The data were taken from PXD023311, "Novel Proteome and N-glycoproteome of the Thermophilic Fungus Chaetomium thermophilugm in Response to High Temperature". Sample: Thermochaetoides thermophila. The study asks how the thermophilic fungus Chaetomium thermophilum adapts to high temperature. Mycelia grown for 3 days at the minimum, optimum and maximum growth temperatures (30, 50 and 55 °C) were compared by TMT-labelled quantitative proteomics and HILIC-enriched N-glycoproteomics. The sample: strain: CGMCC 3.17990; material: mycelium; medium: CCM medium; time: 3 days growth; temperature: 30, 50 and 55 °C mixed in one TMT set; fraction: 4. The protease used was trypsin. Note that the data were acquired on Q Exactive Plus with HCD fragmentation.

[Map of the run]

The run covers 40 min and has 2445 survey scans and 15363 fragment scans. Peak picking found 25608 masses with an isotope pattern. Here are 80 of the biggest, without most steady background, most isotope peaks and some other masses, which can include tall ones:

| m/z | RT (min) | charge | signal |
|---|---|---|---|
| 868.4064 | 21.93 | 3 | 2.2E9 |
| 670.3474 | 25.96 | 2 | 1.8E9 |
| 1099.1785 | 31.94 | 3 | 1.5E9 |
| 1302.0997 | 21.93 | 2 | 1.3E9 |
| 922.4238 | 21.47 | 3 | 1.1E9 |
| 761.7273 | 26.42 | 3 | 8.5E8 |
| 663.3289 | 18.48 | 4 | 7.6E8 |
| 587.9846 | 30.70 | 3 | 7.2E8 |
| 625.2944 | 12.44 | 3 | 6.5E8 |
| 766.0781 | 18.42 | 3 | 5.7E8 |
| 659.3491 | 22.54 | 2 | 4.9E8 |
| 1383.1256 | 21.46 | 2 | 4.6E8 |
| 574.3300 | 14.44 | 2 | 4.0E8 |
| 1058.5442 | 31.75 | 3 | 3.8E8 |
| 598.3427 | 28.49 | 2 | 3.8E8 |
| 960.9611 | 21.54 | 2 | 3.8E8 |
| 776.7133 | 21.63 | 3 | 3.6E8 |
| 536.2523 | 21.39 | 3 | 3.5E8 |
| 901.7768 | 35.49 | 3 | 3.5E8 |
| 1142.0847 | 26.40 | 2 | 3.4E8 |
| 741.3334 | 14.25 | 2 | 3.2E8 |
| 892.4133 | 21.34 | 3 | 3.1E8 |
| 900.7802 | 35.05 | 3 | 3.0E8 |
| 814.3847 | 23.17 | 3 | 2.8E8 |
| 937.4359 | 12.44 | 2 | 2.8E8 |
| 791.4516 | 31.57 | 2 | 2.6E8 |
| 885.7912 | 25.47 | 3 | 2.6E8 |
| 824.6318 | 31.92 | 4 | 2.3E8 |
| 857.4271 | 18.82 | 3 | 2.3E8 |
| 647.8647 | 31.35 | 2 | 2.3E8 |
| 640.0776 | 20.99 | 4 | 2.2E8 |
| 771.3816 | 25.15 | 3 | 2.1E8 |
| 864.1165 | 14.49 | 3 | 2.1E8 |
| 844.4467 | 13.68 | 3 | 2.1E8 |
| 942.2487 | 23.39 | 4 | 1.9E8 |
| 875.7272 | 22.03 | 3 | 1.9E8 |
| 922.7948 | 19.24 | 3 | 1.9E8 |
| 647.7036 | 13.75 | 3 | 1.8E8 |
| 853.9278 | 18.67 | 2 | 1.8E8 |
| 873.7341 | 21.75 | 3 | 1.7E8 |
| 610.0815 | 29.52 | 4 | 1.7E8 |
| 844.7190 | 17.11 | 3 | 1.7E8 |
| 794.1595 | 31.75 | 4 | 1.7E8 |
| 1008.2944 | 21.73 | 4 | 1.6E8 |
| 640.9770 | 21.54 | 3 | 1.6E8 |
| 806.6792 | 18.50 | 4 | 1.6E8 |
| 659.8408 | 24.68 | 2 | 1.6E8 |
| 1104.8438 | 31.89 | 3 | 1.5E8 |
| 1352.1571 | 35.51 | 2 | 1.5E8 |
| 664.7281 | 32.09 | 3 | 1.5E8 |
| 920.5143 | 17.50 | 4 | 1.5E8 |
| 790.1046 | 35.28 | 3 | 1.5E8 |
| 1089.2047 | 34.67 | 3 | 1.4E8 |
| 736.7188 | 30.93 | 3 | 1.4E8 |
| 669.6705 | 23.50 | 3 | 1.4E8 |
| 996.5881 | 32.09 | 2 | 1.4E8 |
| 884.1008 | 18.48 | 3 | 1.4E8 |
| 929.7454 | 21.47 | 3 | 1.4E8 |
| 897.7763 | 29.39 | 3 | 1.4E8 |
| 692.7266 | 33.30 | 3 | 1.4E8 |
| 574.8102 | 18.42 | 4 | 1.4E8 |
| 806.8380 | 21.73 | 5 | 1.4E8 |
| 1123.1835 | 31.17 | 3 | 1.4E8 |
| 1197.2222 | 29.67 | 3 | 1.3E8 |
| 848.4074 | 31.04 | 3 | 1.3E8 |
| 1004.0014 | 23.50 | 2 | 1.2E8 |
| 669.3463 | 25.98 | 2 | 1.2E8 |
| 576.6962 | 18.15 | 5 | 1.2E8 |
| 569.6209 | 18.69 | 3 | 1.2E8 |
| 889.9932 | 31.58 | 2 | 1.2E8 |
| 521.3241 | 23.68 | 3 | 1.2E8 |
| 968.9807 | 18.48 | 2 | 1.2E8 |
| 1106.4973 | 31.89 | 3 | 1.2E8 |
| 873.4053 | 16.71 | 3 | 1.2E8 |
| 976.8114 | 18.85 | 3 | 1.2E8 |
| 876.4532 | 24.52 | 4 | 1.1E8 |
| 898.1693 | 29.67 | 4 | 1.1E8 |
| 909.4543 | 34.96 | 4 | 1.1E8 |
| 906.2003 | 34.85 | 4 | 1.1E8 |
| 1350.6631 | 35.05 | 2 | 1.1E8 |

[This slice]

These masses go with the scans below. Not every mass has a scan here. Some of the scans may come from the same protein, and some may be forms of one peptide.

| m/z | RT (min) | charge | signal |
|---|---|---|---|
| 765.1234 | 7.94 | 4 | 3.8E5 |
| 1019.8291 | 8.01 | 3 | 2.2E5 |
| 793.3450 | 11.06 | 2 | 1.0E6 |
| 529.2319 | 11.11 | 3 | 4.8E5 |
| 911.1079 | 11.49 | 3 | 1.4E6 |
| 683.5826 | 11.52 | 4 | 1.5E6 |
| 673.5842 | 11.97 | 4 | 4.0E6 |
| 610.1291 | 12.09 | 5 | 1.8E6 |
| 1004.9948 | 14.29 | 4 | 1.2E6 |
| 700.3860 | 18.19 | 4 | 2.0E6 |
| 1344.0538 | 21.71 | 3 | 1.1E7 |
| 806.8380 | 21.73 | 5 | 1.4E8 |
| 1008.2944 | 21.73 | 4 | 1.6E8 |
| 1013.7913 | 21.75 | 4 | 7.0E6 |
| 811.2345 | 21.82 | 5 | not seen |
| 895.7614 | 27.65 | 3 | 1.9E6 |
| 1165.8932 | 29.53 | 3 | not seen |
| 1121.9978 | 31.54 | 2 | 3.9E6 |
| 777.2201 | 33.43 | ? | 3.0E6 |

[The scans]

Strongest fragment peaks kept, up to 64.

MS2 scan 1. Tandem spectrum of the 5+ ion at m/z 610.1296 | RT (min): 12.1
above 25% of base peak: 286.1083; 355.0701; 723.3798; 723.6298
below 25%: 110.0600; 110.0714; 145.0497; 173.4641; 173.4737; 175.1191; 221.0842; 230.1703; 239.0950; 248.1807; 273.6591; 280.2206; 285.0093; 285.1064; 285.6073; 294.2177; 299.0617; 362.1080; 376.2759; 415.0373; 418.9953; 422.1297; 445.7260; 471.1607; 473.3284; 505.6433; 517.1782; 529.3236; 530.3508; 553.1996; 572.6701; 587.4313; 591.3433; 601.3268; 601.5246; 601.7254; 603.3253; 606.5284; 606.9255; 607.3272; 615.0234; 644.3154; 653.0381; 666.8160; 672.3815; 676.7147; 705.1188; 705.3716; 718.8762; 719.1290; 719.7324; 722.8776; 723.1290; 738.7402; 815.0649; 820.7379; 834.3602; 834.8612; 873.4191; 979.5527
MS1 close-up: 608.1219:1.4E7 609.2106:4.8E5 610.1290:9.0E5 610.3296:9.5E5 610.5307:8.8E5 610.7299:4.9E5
Putative peptide: [TMT6plex]-K[TMT6plex]PETNEK[TMT6plex]AEGANAEGTADNTRR (high, 99%)
Protein: RRM domain-containing protein (CTHT_0034440, G0S6C7, Chaetomium thermophilum)
Peaks accounted for: y4++ at 273.6591, intact tag at 230.1703, y21+++ at 820.7379, b12+++ at 653.0381, y1 at 175.1191, b1++ at 294.2177, y8++ at 445.7260, b11+++ at 615.0234, parent-H2O^5 at 606.5284, b10+++ at 591.3433, b13+++ at 676.7147, b14+++ at 719.7324, y8-NH3 at 873.4191, b1 at 587.4313, y13++ at 666.8160, b15+++ at 738.7402, b8+++ at 529.3236, y5-NH3 at 644.3154, b7+++ at 505.6433

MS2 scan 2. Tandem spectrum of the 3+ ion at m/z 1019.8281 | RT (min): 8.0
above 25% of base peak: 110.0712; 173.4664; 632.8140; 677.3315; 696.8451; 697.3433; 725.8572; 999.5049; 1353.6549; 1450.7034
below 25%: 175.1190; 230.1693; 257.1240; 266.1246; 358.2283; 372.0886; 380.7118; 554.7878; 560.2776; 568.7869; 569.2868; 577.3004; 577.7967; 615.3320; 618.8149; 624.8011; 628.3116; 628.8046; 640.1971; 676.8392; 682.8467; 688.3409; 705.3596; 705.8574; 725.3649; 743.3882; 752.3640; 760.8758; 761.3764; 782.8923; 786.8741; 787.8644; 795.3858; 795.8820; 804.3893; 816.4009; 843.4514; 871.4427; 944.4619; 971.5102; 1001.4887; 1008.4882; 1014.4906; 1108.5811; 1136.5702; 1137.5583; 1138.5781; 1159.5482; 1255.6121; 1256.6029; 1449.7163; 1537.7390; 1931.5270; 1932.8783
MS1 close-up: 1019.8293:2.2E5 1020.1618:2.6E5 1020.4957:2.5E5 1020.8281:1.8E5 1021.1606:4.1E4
Putative peptide: [TMT6plex]-QQEQQQHQQQSPPPSQQQQQQQ[Deamidated]R (low, 45%); or [TMT6plex]-QQEQQQHQQQSPPPSQQQQQQ[Deamidated]QR (very low, 35%); or [TMT6plex]-QQEQQQHQQQSPPPSQQQQQ[Deamidated]QQR (very low, 20%)
Localization is not certain.
Protein: Mitochondrial respiratory chain complexes assembly protein rca1-like protein (CTHT_0029080, G0S820, Chaetomium thermophilum)
Fragments explained for the leading candidate: b6 at 999.5049, y11++ at 677.3315, y12 at 1450.7034, b8++ at 632.8140, y11 at 1353.6549, b9++ iso1 at 697.3433, Imm-H at 110.0712, b9++ at 696.8451, y12++ at 725.8572, y10 at 1256.6029, b11++ at 804.3893, b7++ iso1 at 569.2868, b5 at 871.4427, b11-NH3++ at 795.8820, b10-NH3++ at 752.3640, b7++ at 568.7869, y13 at 1537.7390, b11-H2O++ at 795.3858, a6 at 971.5102, b4 at 743.3882, b10++ iso1 at 761.3764, b7 at 1136.5702, y5 at 688.3409, b3 at 615.3320, b10++ at 760.8758, y1 at 175.1190, b1 at 358.2283, y4 at 560.2776, int QQ at 257.1240, y6 at 816.4009, y10++ at 628.8046, intact tag at 230.1693, a5 at 843.4514, y7 at 944.4619, int QH at 266.1246, y9 at 1159.5482

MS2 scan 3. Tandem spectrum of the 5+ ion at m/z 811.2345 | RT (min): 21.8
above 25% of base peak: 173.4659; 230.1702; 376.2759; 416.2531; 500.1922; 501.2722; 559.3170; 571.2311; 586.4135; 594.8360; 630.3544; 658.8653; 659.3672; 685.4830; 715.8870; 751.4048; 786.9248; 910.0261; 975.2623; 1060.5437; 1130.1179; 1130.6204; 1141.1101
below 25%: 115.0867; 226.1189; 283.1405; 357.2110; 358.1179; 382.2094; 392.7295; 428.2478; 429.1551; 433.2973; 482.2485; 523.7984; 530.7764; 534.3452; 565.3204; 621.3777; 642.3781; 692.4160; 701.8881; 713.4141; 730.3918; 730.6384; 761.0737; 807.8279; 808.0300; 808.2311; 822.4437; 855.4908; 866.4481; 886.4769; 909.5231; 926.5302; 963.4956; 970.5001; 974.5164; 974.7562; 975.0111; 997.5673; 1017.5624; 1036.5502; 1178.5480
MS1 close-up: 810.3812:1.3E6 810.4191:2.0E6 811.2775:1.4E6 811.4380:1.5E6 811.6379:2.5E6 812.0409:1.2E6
Putative peptide: [TMT6plex]-K[TMT6plex]EDSGAAAAGNAAAQPQSEPLK[TMT6plex]DVTNEASTGK[TMT6plex] plus a sodium ion in place of a proton (+21.982 Da), site not determined (fairly high, 90%)
Protein: RRM domain-containing protein (CTHT_0034440, G0S6C7, Chaetomium thermophilum)
Peaks accounted for: b11++ at 715.8870, b12++ at 751.4048, b8++ at 594.8360, b10++ iso1 at 659.3672, b10++ at 658.8653, y13++ iso1 at 910.0261, b9++ at 630.3544, b13++ at 786.9248, b7++ at 559.3170, y17++ at 1141.1101, intact tag at 230.1702, y1 at 376.2759, b3++ at 416.2531, y13++ at 909.5231, y4 at 621.3777, b14++ at 822.4437, y5 at 692.4160, y2 at 433.2973, b6++ at 523.7984, int QP at 226.1189, parent-NH3^5 iso1 at 808.0300, y17+++ at 761.0737, parent-NH3^5 at 807.8279, y3 at 534.3452, parent-NH3^5 iso2 at 808.2311, b15++ at 886.4769, y8 at 1036.5502

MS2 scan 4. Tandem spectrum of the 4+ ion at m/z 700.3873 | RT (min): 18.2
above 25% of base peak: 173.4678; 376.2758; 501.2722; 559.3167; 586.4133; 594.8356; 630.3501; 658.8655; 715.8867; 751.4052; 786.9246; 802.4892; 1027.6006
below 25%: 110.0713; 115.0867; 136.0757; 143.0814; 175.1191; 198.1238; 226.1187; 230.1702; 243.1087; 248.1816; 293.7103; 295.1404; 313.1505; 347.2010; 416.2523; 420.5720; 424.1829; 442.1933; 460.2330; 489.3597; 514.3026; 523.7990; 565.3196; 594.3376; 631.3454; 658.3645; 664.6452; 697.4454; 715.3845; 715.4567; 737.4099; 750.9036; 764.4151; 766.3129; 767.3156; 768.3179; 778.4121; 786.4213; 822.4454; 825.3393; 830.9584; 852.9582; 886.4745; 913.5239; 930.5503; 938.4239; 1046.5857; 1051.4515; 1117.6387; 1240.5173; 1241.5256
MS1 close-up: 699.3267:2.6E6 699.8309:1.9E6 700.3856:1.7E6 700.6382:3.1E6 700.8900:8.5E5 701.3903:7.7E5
Relative to scan 3, the neutral mass is about 1253.62 Da lighter. The peaks in common include that scan's b9++, b10++, b11++, b12++, b13++, b14++, b15++ and y1. Moved by the same mass, divided by the ion's charge: scan 3's y17++ to 514.3026 (y7++ here).
Putative peptide: [TMT6plex]-K[TMT6plex]EDSGAAAAGNAAAQPQSEPLK[TMT6plex] (high, 99%)
Protein: RRM domain-containing protein (CTHT_0034440, G0S6C7, Chaetomium thermophilum)
Peaks accounted for: b11++ at 715.8867, y3 at 586.4133, b12++ at 751.4052, b8++ at 594.8356, y7 at 1027.6006, b10++ at 658.8655, b9++ at 630.3501, b13++ at 786.9246, y5 at 802.4892, b7++ at 559.3167, y1 at 376.2758, int QP at 226.1187, b14++ at 822.4454, intact tag at 230.1702, y7++ at 514.3026, y4 at 715.4567, b15++ at 886.4745, int PQS at 313.1505, int AA-CO at 115.0867, b3++ at 416.2523, b6++ at 523.7990, y2 at 489.3597, int PQSE at 442.1933, y6 at 930.5503, y3++ at 293.7103, b13-NH3++ at 778.4121, y6-NH3 at 913.5239, b6 at 1046.5857, int QP-CO at 198.1238, int AGN at 243.1087, y4-H2O at 697.4454, int PQS-H2O at 295.1404, int AA at 143.0814

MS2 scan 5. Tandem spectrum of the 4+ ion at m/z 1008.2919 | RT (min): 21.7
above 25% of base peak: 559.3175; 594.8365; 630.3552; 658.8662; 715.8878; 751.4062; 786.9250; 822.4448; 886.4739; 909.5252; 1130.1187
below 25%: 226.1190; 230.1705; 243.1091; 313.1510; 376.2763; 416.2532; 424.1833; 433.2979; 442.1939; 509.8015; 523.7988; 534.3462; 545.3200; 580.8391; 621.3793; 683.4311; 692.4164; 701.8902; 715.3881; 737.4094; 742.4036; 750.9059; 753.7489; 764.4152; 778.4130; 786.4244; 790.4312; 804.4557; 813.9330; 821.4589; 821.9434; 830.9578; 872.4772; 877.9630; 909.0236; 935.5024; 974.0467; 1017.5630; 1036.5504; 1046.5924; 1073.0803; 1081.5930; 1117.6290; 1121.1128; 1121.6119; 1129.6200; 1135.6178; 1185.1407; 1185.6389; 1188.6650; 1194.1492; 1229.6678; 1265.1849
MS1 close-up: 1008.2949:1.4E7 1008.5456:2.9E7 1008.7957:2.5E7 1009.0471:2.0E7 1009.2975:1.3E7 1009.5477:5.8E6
Relative to scan 3, the neutral mass is about 22.00 Da lighter. Recurring here: that scan's b15++, y1, y2, y3, y4, y5, y8 and y13++. Moved by the same mass, divided by the ion's charge: scan 3's y17++ to 1130.1187, y17+++ to 753.7489.
Putative peptide: [TMT6plex]-K[TMT6plex]EDSGAAAAGNAAAQPQSEPLK[TMT6plex]DVTNEASTGK[TMT6plex] (high, 99%)
Protein: RRM domain-containing protein (CTHT_0034440, G0S6C7, Chaetomium thermophilum)
Peaks accounted for: b12++ at 751.4062, y17++ at 1130.1187, b11++ at 715.8878, b13++ at 786.9250, b8++ at 594.8365, y13++ at 909.5252, b14++ at 822.4448, b9++ at 630.3552, b7++ at 559.3175, b10++ at 658.8662, b15++ at 886.4739, b3++ at 416.2532, y4 at 621.3793, intact tag at 230.1705, y5 at 692.4164, y15++ at 1017.5630, b6++ at 523.7988, b13-NH3++ at 778.4130, y2 at 433.2979, y18-NH3++ at 1185.6389, y3 at 534.3462, int QP at 226.1190, y17-NH3++ at 1121.6119, y19++ at 1229.6678, y8 at 1036.5504, int PQSE at 442.1939, b7 at 1117.6290, y9 at 1135.6178, y14++ at 974.0467, b8 at 1188.6650, y7 at 935.5024, y17+++ at 753.7489, y11++ at 804.4557, b14-NH3++ at 813.9330, y6 at 821.4589, b15-NH3++ at 877.9630, y16++ at 1081.5930, y1 at 376.2763, b6 at 1046.5924, y17-H2O++ at 1121.1128, y20++ at 1265.1849, int AGN at 243.1091, b12-H2O++ at 742.4036, int PQS at 313.1510, y18++ at 1194.1492, y16-NH3++ at 1073.0803, int PLK[TMT6plex]D at 683.4311, y18-H2O++ at 1185.1407

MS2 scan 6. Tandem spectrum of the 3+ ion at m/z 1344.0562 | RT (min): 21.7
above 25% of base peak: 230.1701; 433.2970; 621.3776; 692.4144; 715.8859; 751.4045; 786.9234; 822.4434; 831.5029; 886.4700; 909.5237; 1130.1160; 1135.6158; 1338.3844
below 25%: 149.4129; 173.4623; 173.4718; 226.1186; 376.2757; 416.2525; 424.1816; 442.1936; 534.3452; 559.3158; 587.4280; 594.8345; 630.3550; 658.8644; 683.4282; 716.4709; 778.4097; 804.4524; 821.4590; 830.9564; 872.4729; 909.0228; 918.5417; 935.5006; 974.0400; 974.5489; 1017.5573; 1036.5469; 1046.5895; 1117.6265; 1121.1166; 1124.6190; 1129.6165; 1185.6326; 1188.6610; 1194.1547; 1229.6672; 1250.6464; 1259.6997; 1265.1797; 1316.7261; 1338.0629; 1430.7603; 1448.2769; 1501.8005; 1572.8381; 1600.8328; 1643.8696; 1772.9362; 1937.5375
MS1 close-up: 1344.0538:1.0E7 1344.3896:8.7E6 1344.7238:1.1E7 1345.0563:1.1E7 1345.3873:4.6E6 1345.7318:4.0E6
The same neutral mass as scan 5, in a different charge state and at about the same time. Recurring here: that scan's y11++, y13++, y14++, y15++, y17++, y18++, y19++ and y20++.
Putative peptide: [TMT6plex]-K[TMT6plex]EDSGAAAAGNAAAQPQSEPLK[TMT6plex]DVTNEASTGK[TMT6plex] (high, 99%)
Protein: RRM domain-containing protein (CTHT_0034440, G0S6C7, Chaetomium thermophilum)
Peaks accounted for: y17++ at 1130.1160, y13++ at 909.5237, intact tag at 230.1701, b12++ at 751.4045, b3 at 831.5029, b13++ at 786.9234, b11++ at 715.8859, parent-NH3+++ at 1338.3844, b14++ at 822.4434, b15++ at 886.4700, y5 at 692.4144, y4 at 621.3776, y9 at 1135.6158, y2 at 433.2970, y8 at 1036.5469, b8 at 1188.6610, b8++ at 594.8345, b1 at 587.4280, b6 at 1046.5895, y10 at 1250.6464, b7 at 1117.6265, y15++ at 1017.5573, y3 at 534.3452, b2 at 716.4709, y1 at 376.2757, y18-NH3++ at 1185.6326, parent-H2O+++ at 1338.0629, b9 at 1259.6997, y7 at 935.5006, b9++ at 630.3550, b10++ at 658.8644, b23++ at 1448.2769, y19++ at 1229.6672, b7++ at 559.3158, y14++ iso1 at 974.5489, y6 at 821.4590, b11 at 1430.7603, y18++ at 1194.1547, y17-H2O++ at 1121.1166, y11++ at 804.4524, y20++ at 1265.1797, b13-NH3++ at 778.4097, int QP at 226.1186, b3++ at 416.2525, y14++ at 974.0400, b12 at 1501.8005, int PQSE at 442.1936, b10 at 1316.7261, b14 at 1643.8696, b13 at 1572.8381, int PLK[TMT6plex]D at 683.4282

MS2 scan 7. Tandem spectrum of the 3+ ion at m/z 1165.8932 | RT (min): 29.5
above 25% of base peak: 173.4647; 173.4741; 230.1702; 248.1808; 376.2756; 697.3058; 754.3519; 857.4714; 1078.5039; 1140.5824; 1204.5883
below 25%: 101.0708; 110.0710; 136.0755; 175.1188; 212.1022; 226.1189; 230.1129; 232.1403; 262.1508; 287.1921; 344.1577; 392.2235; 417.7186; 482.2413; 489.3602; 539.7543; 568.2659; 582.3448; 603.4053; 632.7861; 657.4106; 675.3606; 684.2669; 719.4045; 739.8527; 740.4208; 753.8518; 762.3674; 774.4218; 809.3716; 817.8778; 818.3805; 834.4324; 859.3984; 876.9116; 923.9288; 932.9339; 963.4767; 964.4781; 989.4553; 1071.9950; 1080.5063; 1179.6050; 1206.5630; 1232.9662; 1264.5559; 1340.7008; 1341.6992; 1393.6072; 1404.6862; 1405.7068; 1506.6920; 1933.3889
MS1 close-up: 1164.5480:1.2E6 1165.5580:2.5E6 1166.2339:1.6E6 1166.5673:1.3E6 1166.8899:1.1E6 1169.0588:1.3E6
Putative peptide: [TMT6plex]-GPPTHDEN[Deamidated]GEEIQTQNISIPADM[Oxidation]VGC[Carbamidomethyl]IIGR picked at isotope +1 (fairly high, 85%); or something else (very low, 15%)
Protein: K Homology domain-containing protein (CTHT_0025510, G0S5Z9, Chaetomium thermophilum)
Peaks accounted for: y11-CH4SO at 1140.5824, b11++ at 697.3058, intact tag at 230.1702, y11 at 1204.5883, b8 at 1078.5039, b12++ iso1 at 754.3519, y8-CH4SO at 857.4714, b12++ at 753.8518, b13++ iso1 at 818.3805, b6 at 834.4324, b10++ at 632.7861, b8++ at 539.7543, b14-H2O++ at 859.3984, b5 at 719.4045, b13++ at 817.8778, y1 at 175.1188, b18-H2O++ at 1080.5063, b7++ at 482.2413, Imm-H at 110.0710, b9++ at 568.2659, b7 iso1 at 964.4781, int QT at 230.1129, b4 at 582.3448, y13 at 1404.6862, y13-CH4SO iso1 at 1341.6992, y13-CH4SO at 1340.7008, b7 at 963.4767, b6++ at 417.7186, b13-NH3++ at 809.3716, y6 at 675.3606, b16++ at 989.4553, b10 at 1264.5559, b12 at 1506.6920, int QT-H2O at 212.1022, b11 at 1393.6072, y2 at 232.1403, int TQN at 344.1577, Imm-Q at 101.0708, b1 at 287.1921, y7 at 774.4218

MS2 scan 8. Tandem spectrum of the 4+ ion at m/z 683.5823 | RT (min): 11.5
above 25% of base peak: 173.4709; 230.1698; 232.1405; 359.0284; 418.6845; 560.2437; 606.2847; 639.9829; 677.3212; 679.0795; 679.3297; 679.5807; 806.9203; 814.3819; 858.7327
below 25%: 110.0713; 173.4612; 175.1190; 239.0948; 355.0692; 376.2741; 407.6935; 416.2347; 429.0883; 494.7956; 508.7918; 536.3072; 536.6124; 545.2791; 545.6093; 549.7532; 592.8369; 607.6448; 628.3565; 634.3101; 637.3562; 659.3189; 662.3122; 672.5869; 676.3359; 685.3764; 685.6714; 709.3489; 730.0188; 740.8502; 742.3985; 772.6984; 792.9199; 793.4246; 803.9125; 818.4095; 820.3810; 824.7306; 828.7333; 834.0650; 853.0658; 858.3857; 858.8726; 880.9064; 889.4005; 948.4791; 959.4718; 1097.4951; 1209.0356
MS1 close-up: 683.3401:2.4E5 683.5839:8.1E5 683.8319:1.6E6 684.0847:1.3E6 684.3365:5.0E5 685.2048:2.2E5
Putative peptide: [TMT6plex]-ADENK[TMT6plex]PAANNEPADHASASEGR with a sodium ion in place of a proton (+21.982 Da) (unlocalised) (fairly high, 90%)
Protein: RRM domain-containing protein (CTHT_0034440, G0S6C7, Chaetomium thermophilum)
Peaks accounted for: y8 at 814.3819, parent-NH3++++ iso1 at 679.5807, parent-NH3++++ at 679.3297, y2 at 232.1405, y7 at 677.3212, y6 at 606.2847, parent-H2O++++ at 679.0795, intact tag at 230.1698, Imm-H at 110.0713, y1 at 175.1190, b21+++ at 853.0658, b14++ at 959.4718, b5++ at 508.7918, b2 at 416.2347, b20+++ at 834.0650, b16+++ at 709.3489, b15+++ at 685.6714, b8++ at 628.3565, y11 at 1097.4951, b10++ at 742.3985, y20+++ at 772.6984, y8++ at 407.6935, b4 at 659.3189, b9++ at 685.3764, b3 at 545.2791, b7++ at 592.8369

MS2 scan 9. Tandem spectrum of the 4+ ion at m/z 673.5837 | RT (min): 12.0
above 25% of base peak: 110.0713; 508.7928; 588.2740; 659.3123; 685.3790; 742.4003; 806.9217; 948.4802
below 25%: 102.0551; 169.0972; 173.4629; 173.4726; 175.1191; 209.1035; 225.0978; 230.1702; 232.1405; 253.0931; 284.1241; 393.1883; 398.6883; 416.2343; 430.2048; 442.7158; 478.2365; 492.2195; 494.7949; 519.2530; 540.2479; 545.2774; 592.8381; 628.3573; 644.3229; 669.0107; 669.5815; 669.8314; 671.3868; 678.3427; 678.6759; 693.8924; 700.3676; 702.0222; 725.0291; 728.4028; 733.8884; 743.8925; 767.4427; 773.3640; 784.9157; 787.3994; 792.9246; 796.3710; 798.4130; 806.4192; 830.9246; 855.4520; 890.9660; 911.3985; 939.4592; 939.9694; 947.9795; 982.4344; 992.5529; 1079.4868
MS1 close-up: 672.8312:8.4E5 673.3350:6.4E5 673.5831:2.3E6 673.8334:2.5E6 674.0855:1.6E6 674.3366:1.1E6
Putative peptide: no reliable match

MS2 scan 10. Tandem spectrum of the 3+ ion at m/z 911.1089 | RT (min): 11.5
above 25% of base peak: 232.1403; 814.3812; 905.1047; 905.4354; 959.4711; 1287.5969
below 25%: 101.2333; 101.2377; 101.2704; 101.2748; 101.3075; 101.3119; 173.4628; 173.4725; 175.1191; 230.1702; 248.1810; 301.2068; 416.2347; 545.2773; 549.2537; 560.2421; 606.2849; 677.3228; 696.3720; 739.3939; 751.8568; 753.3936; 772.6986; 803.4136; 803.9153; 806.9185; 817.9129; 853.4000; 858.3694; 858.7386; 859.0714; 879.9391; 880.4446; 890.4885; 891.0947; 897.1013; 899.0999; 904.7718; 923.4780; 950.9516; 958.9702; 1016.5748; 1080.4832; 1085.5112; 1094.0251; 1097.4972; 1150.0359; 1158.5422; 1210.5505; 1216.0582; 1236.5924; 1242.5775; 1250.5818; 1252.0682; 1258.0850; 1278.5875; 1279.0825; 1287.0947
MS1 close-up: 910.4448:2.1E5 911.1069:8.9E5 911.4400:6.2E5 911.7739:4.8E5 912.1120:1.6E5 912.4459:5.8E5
The same neutral mass and time as scan 8, whose b3, b14++, y2, y6, y7, y8, y11 and y20+++ are here too. So this is probably the same peptide, although on its own this scan gives no match.
Putative peptide: no reliable match

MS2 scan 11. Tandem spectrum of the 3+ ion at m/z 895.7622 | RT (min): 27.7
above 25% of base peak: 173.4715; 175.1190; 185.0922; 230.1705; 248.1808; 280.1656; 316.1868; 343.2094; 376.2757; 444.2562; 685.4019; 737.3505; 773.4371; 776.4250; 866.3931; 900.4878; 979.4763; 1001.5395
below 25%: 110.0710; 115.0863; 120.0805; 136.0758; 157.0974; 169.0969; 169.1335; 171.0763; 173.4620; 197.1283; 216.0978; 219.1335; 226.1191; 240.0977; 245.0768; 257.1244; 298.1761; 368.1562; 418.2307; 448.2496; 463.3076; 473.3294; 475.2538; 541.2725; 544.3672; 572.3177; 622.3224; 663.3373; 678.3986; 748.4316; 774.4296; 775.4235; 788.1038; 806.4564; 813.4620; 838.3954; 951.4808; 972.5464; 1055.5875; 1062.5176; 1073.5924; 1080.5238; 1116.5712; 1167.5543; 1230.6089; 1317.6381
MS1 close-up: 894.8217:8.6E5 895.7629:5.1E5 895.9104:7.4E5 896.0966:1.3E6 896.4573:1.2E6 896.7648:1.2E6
Putative peptide: [TMT6plex]-GMGFDELTSSNSNDTSQLQTPAR (high, 99%)
Protein: Condensin complex subunit 2 (CTHT_0053810, G0SBJ6, Chaetomium thermophilum)
Peaks accounted for: b6 at 866.3931, b5 at 737.3505, y3 at 343.2094, b7 at 979.4763, intact tag at 230.1705, y4 at 444.2562, y1 at 175.1190, y6 at 685.4019, y9 at 1001.5395, y8 at 900.4878, y5 at 572.3177, b8 at 1080.5238, int SQ at 216.0978, a6 at 838.3954, b4 at 622.3224, y10 at 1116.5712, y7 at 813.4620, b9 at 1167.5543, Imm-F at 120.0805, a7 at 951.4808, int PA at 169.0969, y11 at 1230.6089, y12 at 1317.6381, int DE at 245.0768, b3 at 475.2538, b2 at 418.2307, b8-H2O at 1062.5176

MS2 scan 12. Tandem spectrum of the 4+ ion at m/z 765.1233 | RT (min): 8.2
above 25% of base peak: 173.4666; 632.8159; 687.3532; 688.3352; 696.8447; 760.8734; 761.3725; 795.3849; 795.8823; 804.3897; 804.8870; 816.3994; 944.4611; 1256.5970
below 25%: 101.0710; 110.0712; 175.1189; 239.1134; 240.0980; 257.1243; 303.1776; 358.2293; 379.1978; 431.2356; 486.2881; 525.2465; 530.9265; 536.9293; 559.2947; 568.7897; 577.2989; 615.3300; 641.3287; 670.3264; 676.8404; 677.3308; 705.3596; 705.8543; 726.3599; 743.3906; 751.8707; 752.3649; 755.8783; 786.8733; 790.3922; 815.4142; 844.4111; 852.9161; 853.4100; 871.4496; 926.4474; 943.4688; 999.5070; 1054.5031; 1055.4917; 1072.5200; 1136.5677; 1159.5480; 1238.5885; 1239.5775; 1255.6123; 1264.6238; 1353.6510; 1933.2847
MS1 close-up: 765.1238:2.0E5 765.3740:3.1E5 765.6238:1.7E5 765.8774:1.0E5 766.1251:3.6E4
Putative peptide: [TMT6plex]-QQEQQQHQQQSPPPSQ[Deamidated]QQQQQQR (low, 45%); or [TMT6plex]-QQEQQQHQQQSPPPSQQ[Deamidated]QQQQQR (very low, 30%); or [TMT6plex]-QQEQQQHQQQSPPPSQQQ[Deamidated]QQQQR (very low, 15%)
Localization is not certain.
Protein: Mitochondrial respiratory chain complexes assembly protein rca1-like protein (CTHT_0029080, G0S820, Chaetomium thermophilum)
Fragments explained for the leading candidate: b11-NH3++ at 795.8823, b11-H2O++ at 795.3849, b11++ iso1 at 804.8870, b11++ at 804.3897, b9++ at 696.8447, b10++ iso1 at 761.3725, b10++ at 760.8734, b8++ at 632.8159, b9-NH3++ at 688.3352, y5 at 687.3532, y10 at 1256.5970, Imm-H at 110.0712, b6 at 999.5070, y4 at 559.2947, y6 at 815.4142, y11++ at 677.3308, y1 at 175.1189, y3 at 431.2356, b10-NH3++ at 752.3649, Imm-Q at 101.0710, y2 at 303.1776, b12++ iso1 at 853.4100, b3 at 615.3300, y9 at 1159.5480, y7 at 943.4688, y8-NH3 at 1055.4917, y11 at 1353.6510, b7 at 1136.5677, b7++ at 568.7897, y5-NH3 at 670.3264, int SPPP at 379.1978, y8 at 1072.5200, y7-NH3 at 926.4474, int QQ at 257.1243, b1 at 358.2293, b4 at 743.3906, b12++ at 852.9161, b4-NH3 at 726.3599, b10-H2O++ at 751.8707, b5 at 871.4496, y10-NH3 at 1239.5775, b2 at 486.2881, b12-NH3++ at 844.4111, b8 at 1264.6238, y10-H2O at 1238.5885

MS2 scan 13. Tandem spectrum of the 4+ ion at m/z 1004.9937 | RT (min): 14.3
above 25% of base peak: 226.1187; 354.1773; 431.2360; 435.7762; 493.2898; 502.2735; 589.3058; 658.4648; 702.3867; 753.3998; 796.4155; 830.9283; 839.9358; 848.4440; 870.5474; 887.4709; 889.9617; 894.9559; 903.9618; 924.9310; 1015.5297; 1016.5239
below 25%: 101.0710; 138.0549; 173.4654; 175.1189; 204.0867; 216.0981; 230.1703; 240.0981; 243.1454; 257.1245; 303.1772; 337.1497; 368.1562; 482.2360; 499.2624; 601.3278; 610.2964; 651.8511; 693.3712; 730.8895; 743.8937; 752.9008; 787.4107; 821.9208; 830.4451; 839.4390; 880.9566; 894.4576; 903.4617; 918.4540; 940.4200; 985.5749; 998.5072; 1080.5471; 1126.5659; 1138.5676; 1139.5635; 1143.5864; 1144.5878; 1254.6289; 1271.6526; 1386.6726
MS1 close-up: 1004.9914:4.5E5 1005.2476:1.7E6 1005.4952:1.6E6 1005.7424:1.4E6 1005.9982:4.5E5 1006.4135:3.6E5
Putative peptide: [TMT6plex]-AK[TMT6plex]PN[Deamidated]DSETTTSSQPQQQQSQDQQQGQLSAQQR (high, 98%)
Protein: Mitochondrial respiratory chain complexes assembly protein rca1-like protein (CTHT_0029080, G0S820, Chaetomium thermophilum)
Peaks accounted for: b13++ at 903.9618, y5 at 589.3058, y8 at 887.4709, b13-H2O++ at 894.9559, y6 at 702.3867, b12-H2O++ at 830.9283, b12++ at 839.9358, y4 at 502.2735, b4++ at 435.7762, b15++ at 1016.5239, y9 at 1015.5297, int QPQ at 354.1773, int QP at 226.1187, b11++ at 796.4155, b4 at 870.5474, b10++ iso1 at 753.3998, y3 at 431.2360, b2 at 658.4648, b5++ at 493.2898, y1 at 175.1189, b10-H2O++ at 743.8937, int QQ at 257.1245, b11-H2O++ at 787.4107, y10 iso1 at 1144.5878, y7 at 830.4451, int QPQQ at 482.2360, b10++ at 752.9008, y2 at 303.1772, y10 at 1143.5864, b8++ at 651.8511, y12 at 1386.6726, int PQQQQ at 610.2964, b7++ at 601.3278, b5 at 985.5749, intact tag at 230.1703, y11-NH3 at 1254.6289, y11 at 1271.6526, b9-H2O++ at 693.3712, b16++ at 1080.5471, y9-NH3 at 998.5072, y10-NH3 at 1126.5659, Imm-Q at 101.0710, int SQ at 216.0981, y9-H2O++ at 499.2624

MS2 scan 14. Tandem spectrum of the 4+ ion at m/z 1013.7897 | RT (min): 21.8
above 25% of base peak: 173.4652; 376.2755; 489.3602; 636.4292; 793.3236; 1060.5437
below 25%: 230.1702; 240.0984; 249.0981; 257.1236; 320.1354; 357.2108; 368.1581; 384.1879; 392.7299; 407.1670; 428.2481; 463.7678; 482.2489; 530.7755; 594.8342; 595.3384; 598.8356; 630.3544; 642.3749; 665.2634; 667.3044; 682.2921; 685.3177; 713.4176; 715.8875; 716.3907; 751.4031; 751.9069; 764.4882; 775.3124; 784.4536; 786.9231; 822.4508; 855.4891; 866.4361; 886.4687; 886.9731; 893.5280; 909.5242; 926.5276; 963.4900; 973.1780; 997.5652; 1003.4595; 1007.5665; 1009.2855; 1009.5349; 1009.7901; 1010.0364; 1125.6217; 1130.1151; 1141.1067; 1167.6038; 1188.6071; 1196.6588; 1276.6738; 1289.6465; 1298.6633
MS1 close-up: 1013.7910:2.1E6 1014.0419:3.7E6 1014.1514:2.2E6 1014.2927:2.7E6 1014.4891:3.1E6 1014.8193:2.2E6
Putative peptide: [TMT6plex]-K[TMT6plex]EDSGAAAAGNAAAQPQSEPLK[TMT6plex]DVTNEASTGK[TMT6plex] plus a sodium ion in place of a proton (+21.982 Da), site not determined (low, 40%); or something else (low, 60%)
Protein: RRM domain-containing protein (CTHT_0034440, G0S6C7, Chaetomium thermophilum), if the peptide is right
Peaks accounted for: y1 at 376.2755, parent-NH3++++ iso2 at 1010.0364, parent-NH3++++ iso1 at 1009.7901, intact tag at 230.1702, y17++ at 1141.1067, parent-NH3++++ at 1009.5349, b12++ iso1 at 751.9069, b13++ at 786.9231, b11++ iso1 at 716.3907, b12++ at 751.4031, b11++ at 715.8875, b15++ iso1 at 886.9731, b14++ at 822.4508, b23+++ at 973.1780, b9++ at 630.3544, b15++ at 886.4687, b8++ iso1 at 595.3384, b8++ at 594.8342, y13++ at 909.5242, parent-H2O++++ at 1009.2855

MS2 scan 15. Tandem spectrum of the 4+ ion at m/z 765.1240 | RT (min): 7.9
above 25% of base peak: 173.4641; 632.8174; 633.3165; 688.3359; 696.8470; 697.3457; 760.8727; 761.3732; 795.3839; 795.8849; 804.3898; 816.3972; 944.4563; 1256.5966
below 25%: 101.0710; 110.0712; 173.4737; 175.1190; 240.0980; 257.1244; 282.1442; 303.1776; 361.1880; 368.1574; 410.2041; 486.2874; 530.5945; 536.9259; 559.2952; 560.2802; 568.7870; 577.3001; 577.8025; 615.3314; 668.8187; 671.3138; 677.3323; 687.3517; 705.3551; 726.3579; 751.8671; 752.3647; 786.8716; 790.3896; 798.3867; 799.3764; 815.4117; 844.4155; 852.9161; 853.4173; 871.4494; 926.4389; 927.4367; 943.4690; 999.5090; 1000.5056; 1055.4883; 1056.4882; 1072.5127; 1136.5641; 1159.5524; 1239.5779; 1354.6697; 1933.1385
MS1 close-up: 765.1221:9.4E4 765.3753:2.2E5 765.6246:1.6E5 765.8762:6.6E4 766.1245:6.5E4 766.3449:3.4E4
Putative peptide: [TMT6plex]-QQEQQQHQQQSPPPSQQQQQQ[Deamidated]QR (low, 50%); or [TMT6plex]-QQEQQQHQQQSPPPSQQQQQ[Deamidated]QQR (very low, 30%); or [TMT6plex]-QQEQQQHQQQSPPPSQQQQ[Deamidated]QQQR (very low, 10%); or [TMT6plex]-QQEQQQHQQQSPPPSQQQQQQQ[Deamidated]R (very low, 5%)
Localization is not certain.
Protein: Mitochondrial respiratory chain complexes assembly protein rca1-like protein (CTHT_0029080, G0S820, Chaetomium thermophilum)
Fragments explained for the leading candidate: b11-NH3++ at 795.8849, b11-H2O++ at 795.3839, b9++ iso1 at 697.3457, b11++ at 804.3898, b9++ at 696.8470, y6 at 816.3972, b10++ iso1 at 761.3732, b8++ iso1 at 633.3165, y7 at 944.4563, y5 at 688.3359, b8++ at 632.8174, b10++ at 760.8727, y10 at 1256.5966, y4 at 560.2802, y1 at 175.1190, Imm-Q at 101.0710, b6 iso1 at 1000.5056, b6 at 999.5090, Imm-H at 110.0712, b7 at 1136.5641, b3 at 615.3314, int QQ at 257.1244, b5 at 871.4494, y7-NH3 at 927.4367, b7++ at 568.7870, y11++ at 677.3323, y9 at 1159.5524, y10-NH3 at 1239.5779, y8 at 1072.5127, y2 at 303.1776, b12++ iso1 at 853.4173, b2 at 486.2874, b10-NH3++ at 752.3647, int SPP at 282.1442, y8-NH3 iso1 at 1056.4882, int QSPP at 410.2041, b4-NH3 at 726.3579, b12++ at 852.9161, y11-NH3++ at 668.8187, y5-NH3 at 671.3138, b10-H2O++ at 751.8671, y8-NH3 at 1055.4883, y6-NH3 at 799.3764

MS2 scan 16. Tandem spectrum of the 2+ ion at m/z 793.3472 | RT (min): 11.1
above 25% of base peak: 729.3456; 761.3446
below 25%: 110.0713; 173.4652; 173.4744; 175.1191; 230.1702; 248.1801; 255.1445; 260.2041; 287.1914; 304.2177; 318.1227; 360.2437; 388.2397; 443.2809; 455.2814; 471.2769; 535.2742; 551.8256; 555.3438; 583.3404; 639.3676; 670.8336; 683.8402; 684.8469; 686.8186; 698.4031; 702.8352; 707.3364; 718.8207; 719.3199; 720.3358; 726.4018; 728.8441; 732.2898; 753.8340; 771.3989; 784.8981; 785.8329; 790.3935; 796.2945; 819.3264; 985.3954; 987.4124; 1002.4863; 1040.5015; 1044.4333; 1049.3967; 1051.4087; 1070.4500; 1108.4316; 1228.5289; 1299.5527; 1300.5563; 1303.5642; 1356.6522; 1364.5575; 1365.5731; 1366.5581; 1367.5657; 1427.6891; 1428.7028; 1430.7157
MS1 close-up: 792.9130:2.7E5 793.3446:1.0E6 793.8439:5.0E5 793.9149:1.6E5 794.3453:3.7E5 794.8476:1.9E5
Putative peptide: [TMT6plex]-GTM[Oxidation]PASPC[Carbamidomethyl]GM[Oxidation]C[Carbamidomethyl]R (fairly high, 90%)
Protein: Cytidine deaminase (CTHT_0057810, G0SCN0, Chaetomium thermophilum)
Peaks accounted for: parent-CH4SO++ at 761.3446, intact tag at 230.1702, y9-CH4SO at 987.4124, b6-CH4SO at 726.4018, b3-CH4SO at 471.2769, y1 at 175.1191, a2 at 360.2437, b2 at 388.2397, b3 at 535.2742, b5-CH4SO at 639.3676, y6-CH4SO at 732.2898, y9 at 1051.4087, b1 at 287.1914, b9-CH4SO at 1040.5015, b6 at 790.3935, y2-NH3 at 318.1227, y7-CH4SO at 819.3264, y6 at 796.2945

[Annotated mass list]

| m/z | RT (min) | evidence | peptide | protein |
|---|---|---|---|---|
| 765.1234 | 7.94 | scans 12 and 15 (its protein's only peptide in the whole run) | [TMT6plex]-QQEQQQHQQQSPPPSQQQQQQ[Deamidated]QR (site uncertain) | Mitochondrial respiratory chain complexes assembly protein rca1-like protein (G0S820) (rests on one peptide) |
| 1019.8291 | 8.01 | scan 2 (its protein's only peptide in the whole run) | [TMT6plex]-QQEQQQHQQQSPPPSQQQQQQQ[Deamidated]R (site uncertain) | Mitochondrial respiratory chain complexes assembly protein rca1-like protein (G0S820) (rests on one peptide) |
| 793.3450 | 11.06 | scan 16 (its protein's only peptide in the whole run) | [TMT6plex]-GTM[Oxidation]PASPC[Carbamidomethyl]GM[Oxidation]C[Carbamidomethyl]R | Cytidine deaminase (G0SCN0) (rests on one peptide) |
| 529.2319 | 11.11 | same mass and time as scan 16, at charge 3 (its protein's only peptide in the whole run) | [TMT6plex]-GTM[Oxidation]PASPC[Carbamidomethyl]GM[Oxidation]C[Carbamidomethyl]R | Cytidine deaminase (G0SCN0) (rests on one peptide) |
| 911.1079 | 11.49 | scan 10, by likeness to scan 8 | [TMT6plex]-ADENK[TMT6plex]PAANNEPADHASASEGR + a sodium ion in place of a proton (+21.982 Da) (site open) | RRM domain-containing protein (G0S6C7) |
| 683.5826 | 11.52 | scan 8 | [TMT6plex]-ADENK[TMT6plex]PAANNEPADHASASEGR plus a sodium ion in place of a proton (+21.982 Da), site not determined | RRM domain-containing protein (G0S6C7) |
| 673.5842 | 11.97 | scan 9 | unknown | - |
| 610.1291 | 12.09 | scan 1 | [TMT6plex]-K[TMT6plex]PETNEK[TMT6plex]AEGANAEGTADNTRR | RRM domain-containing protein (G0S6C7) |
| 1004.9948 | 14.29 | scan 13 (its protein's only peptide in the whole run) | [TMT6plex]-AK[TMT6plex]PN[Deamidated]DSETTTSSQPQQQQSQDQQQGQLSAQQR | Mitochondrial respiratory chain complexes assembly protein rca1-like protein (G0S820) (rests on one peptide) |
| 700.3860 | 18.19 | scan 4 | [TMT6plex]-K[TMT6plex]EDSGAAAAGNAAAQPQSEPLK[TMT6plex] | RRM domain-containing protein (G0S6C7) |
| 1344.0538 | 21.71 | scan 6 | [TMT6plex]-K[TMT6plex]EDSGAAAAGNAAAQPQSEPLK[TMT6plex]DVTNEASTGK[TMT6plex] | RRM domain-containing protein (G0S6C7) |
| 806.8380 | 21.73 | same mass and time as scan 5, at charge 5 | [TMT6plex]-K[TMT6plex]EDSGAAAAGNAAAQPQSEPLK[TMT6plex]DVTNEASTGK[TMT6plex] | RRM domain-containing protein (G0S6C7) |
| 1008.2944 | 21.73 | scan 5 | [TMT6plex]-K[TMT6plex]EDSGAAAAGNAAAQPQSEPLK[TMT6plex]DVTNEASTGK[TMT6plex] | RRM domain-containing protein (G0S6C7) |
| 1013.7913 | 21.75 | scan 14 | [TMT6plex]-K[TMT6plex]EDSGAAAAGNAAAQPQSEPLK[TMT6plex]DVTNEASTGK[TMT6plex] + a sodium ion in place of a proton (+21.982 Da) (site open) (only a guess) | RRM domain-containing protein (G0S6C7), if the peptide is right |
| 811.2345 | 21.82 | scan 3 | [TMT6plex]-K[TMT6plex]EDSGAAAAGNAAAQPQSEPLK[TMT6plex]DVTNEASTGK[TMT6plex] with a sodium ion in place of a proton (+21.982 Da) (unlocalised) | RRM domain-containing protein (G0S6C7) |
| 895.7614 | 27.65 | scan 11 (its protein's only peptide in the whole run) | [TMT6plex]-GMGFDELTSSNSNDTSQLQTPAR | Condensin complex subunit 2 (G0SBJ6) (rests on one peptide) |
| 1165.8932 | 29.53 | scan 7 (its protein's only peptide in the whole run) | [TMT6plex]-GPPTHDEN[Deamidated]GEEIQTQNISIPADM[Oxidation]VGC[Carbamidomethyl]IIGR picked at isotope +1 | K Homology domain-containing protein (G0S5Z9) (rests on one peptide) |
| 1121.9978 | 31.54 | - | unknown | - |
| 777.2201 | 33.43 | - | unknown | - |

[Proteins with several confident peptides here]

- Scans 1, 3, 4, 5, 6 and 8: 4 peptides of RRM domain-containing protein (CTHT_0034440, G0S6C7, Chaetomium thermophilum). These scans cover residues 32-53, 130-151 and 182-213 of its 369 residues. Scan 14 may belong here too.
- Scans 2, 12, 13 and 15: 2 peptides of Mitochondrial respiratory chain complexes assembly protein rca1-like protein (CTHT_0029080, G0S820, Chaetomium thermophilum). These scans cover residues 170-201 and 231-253 of its 953 residues.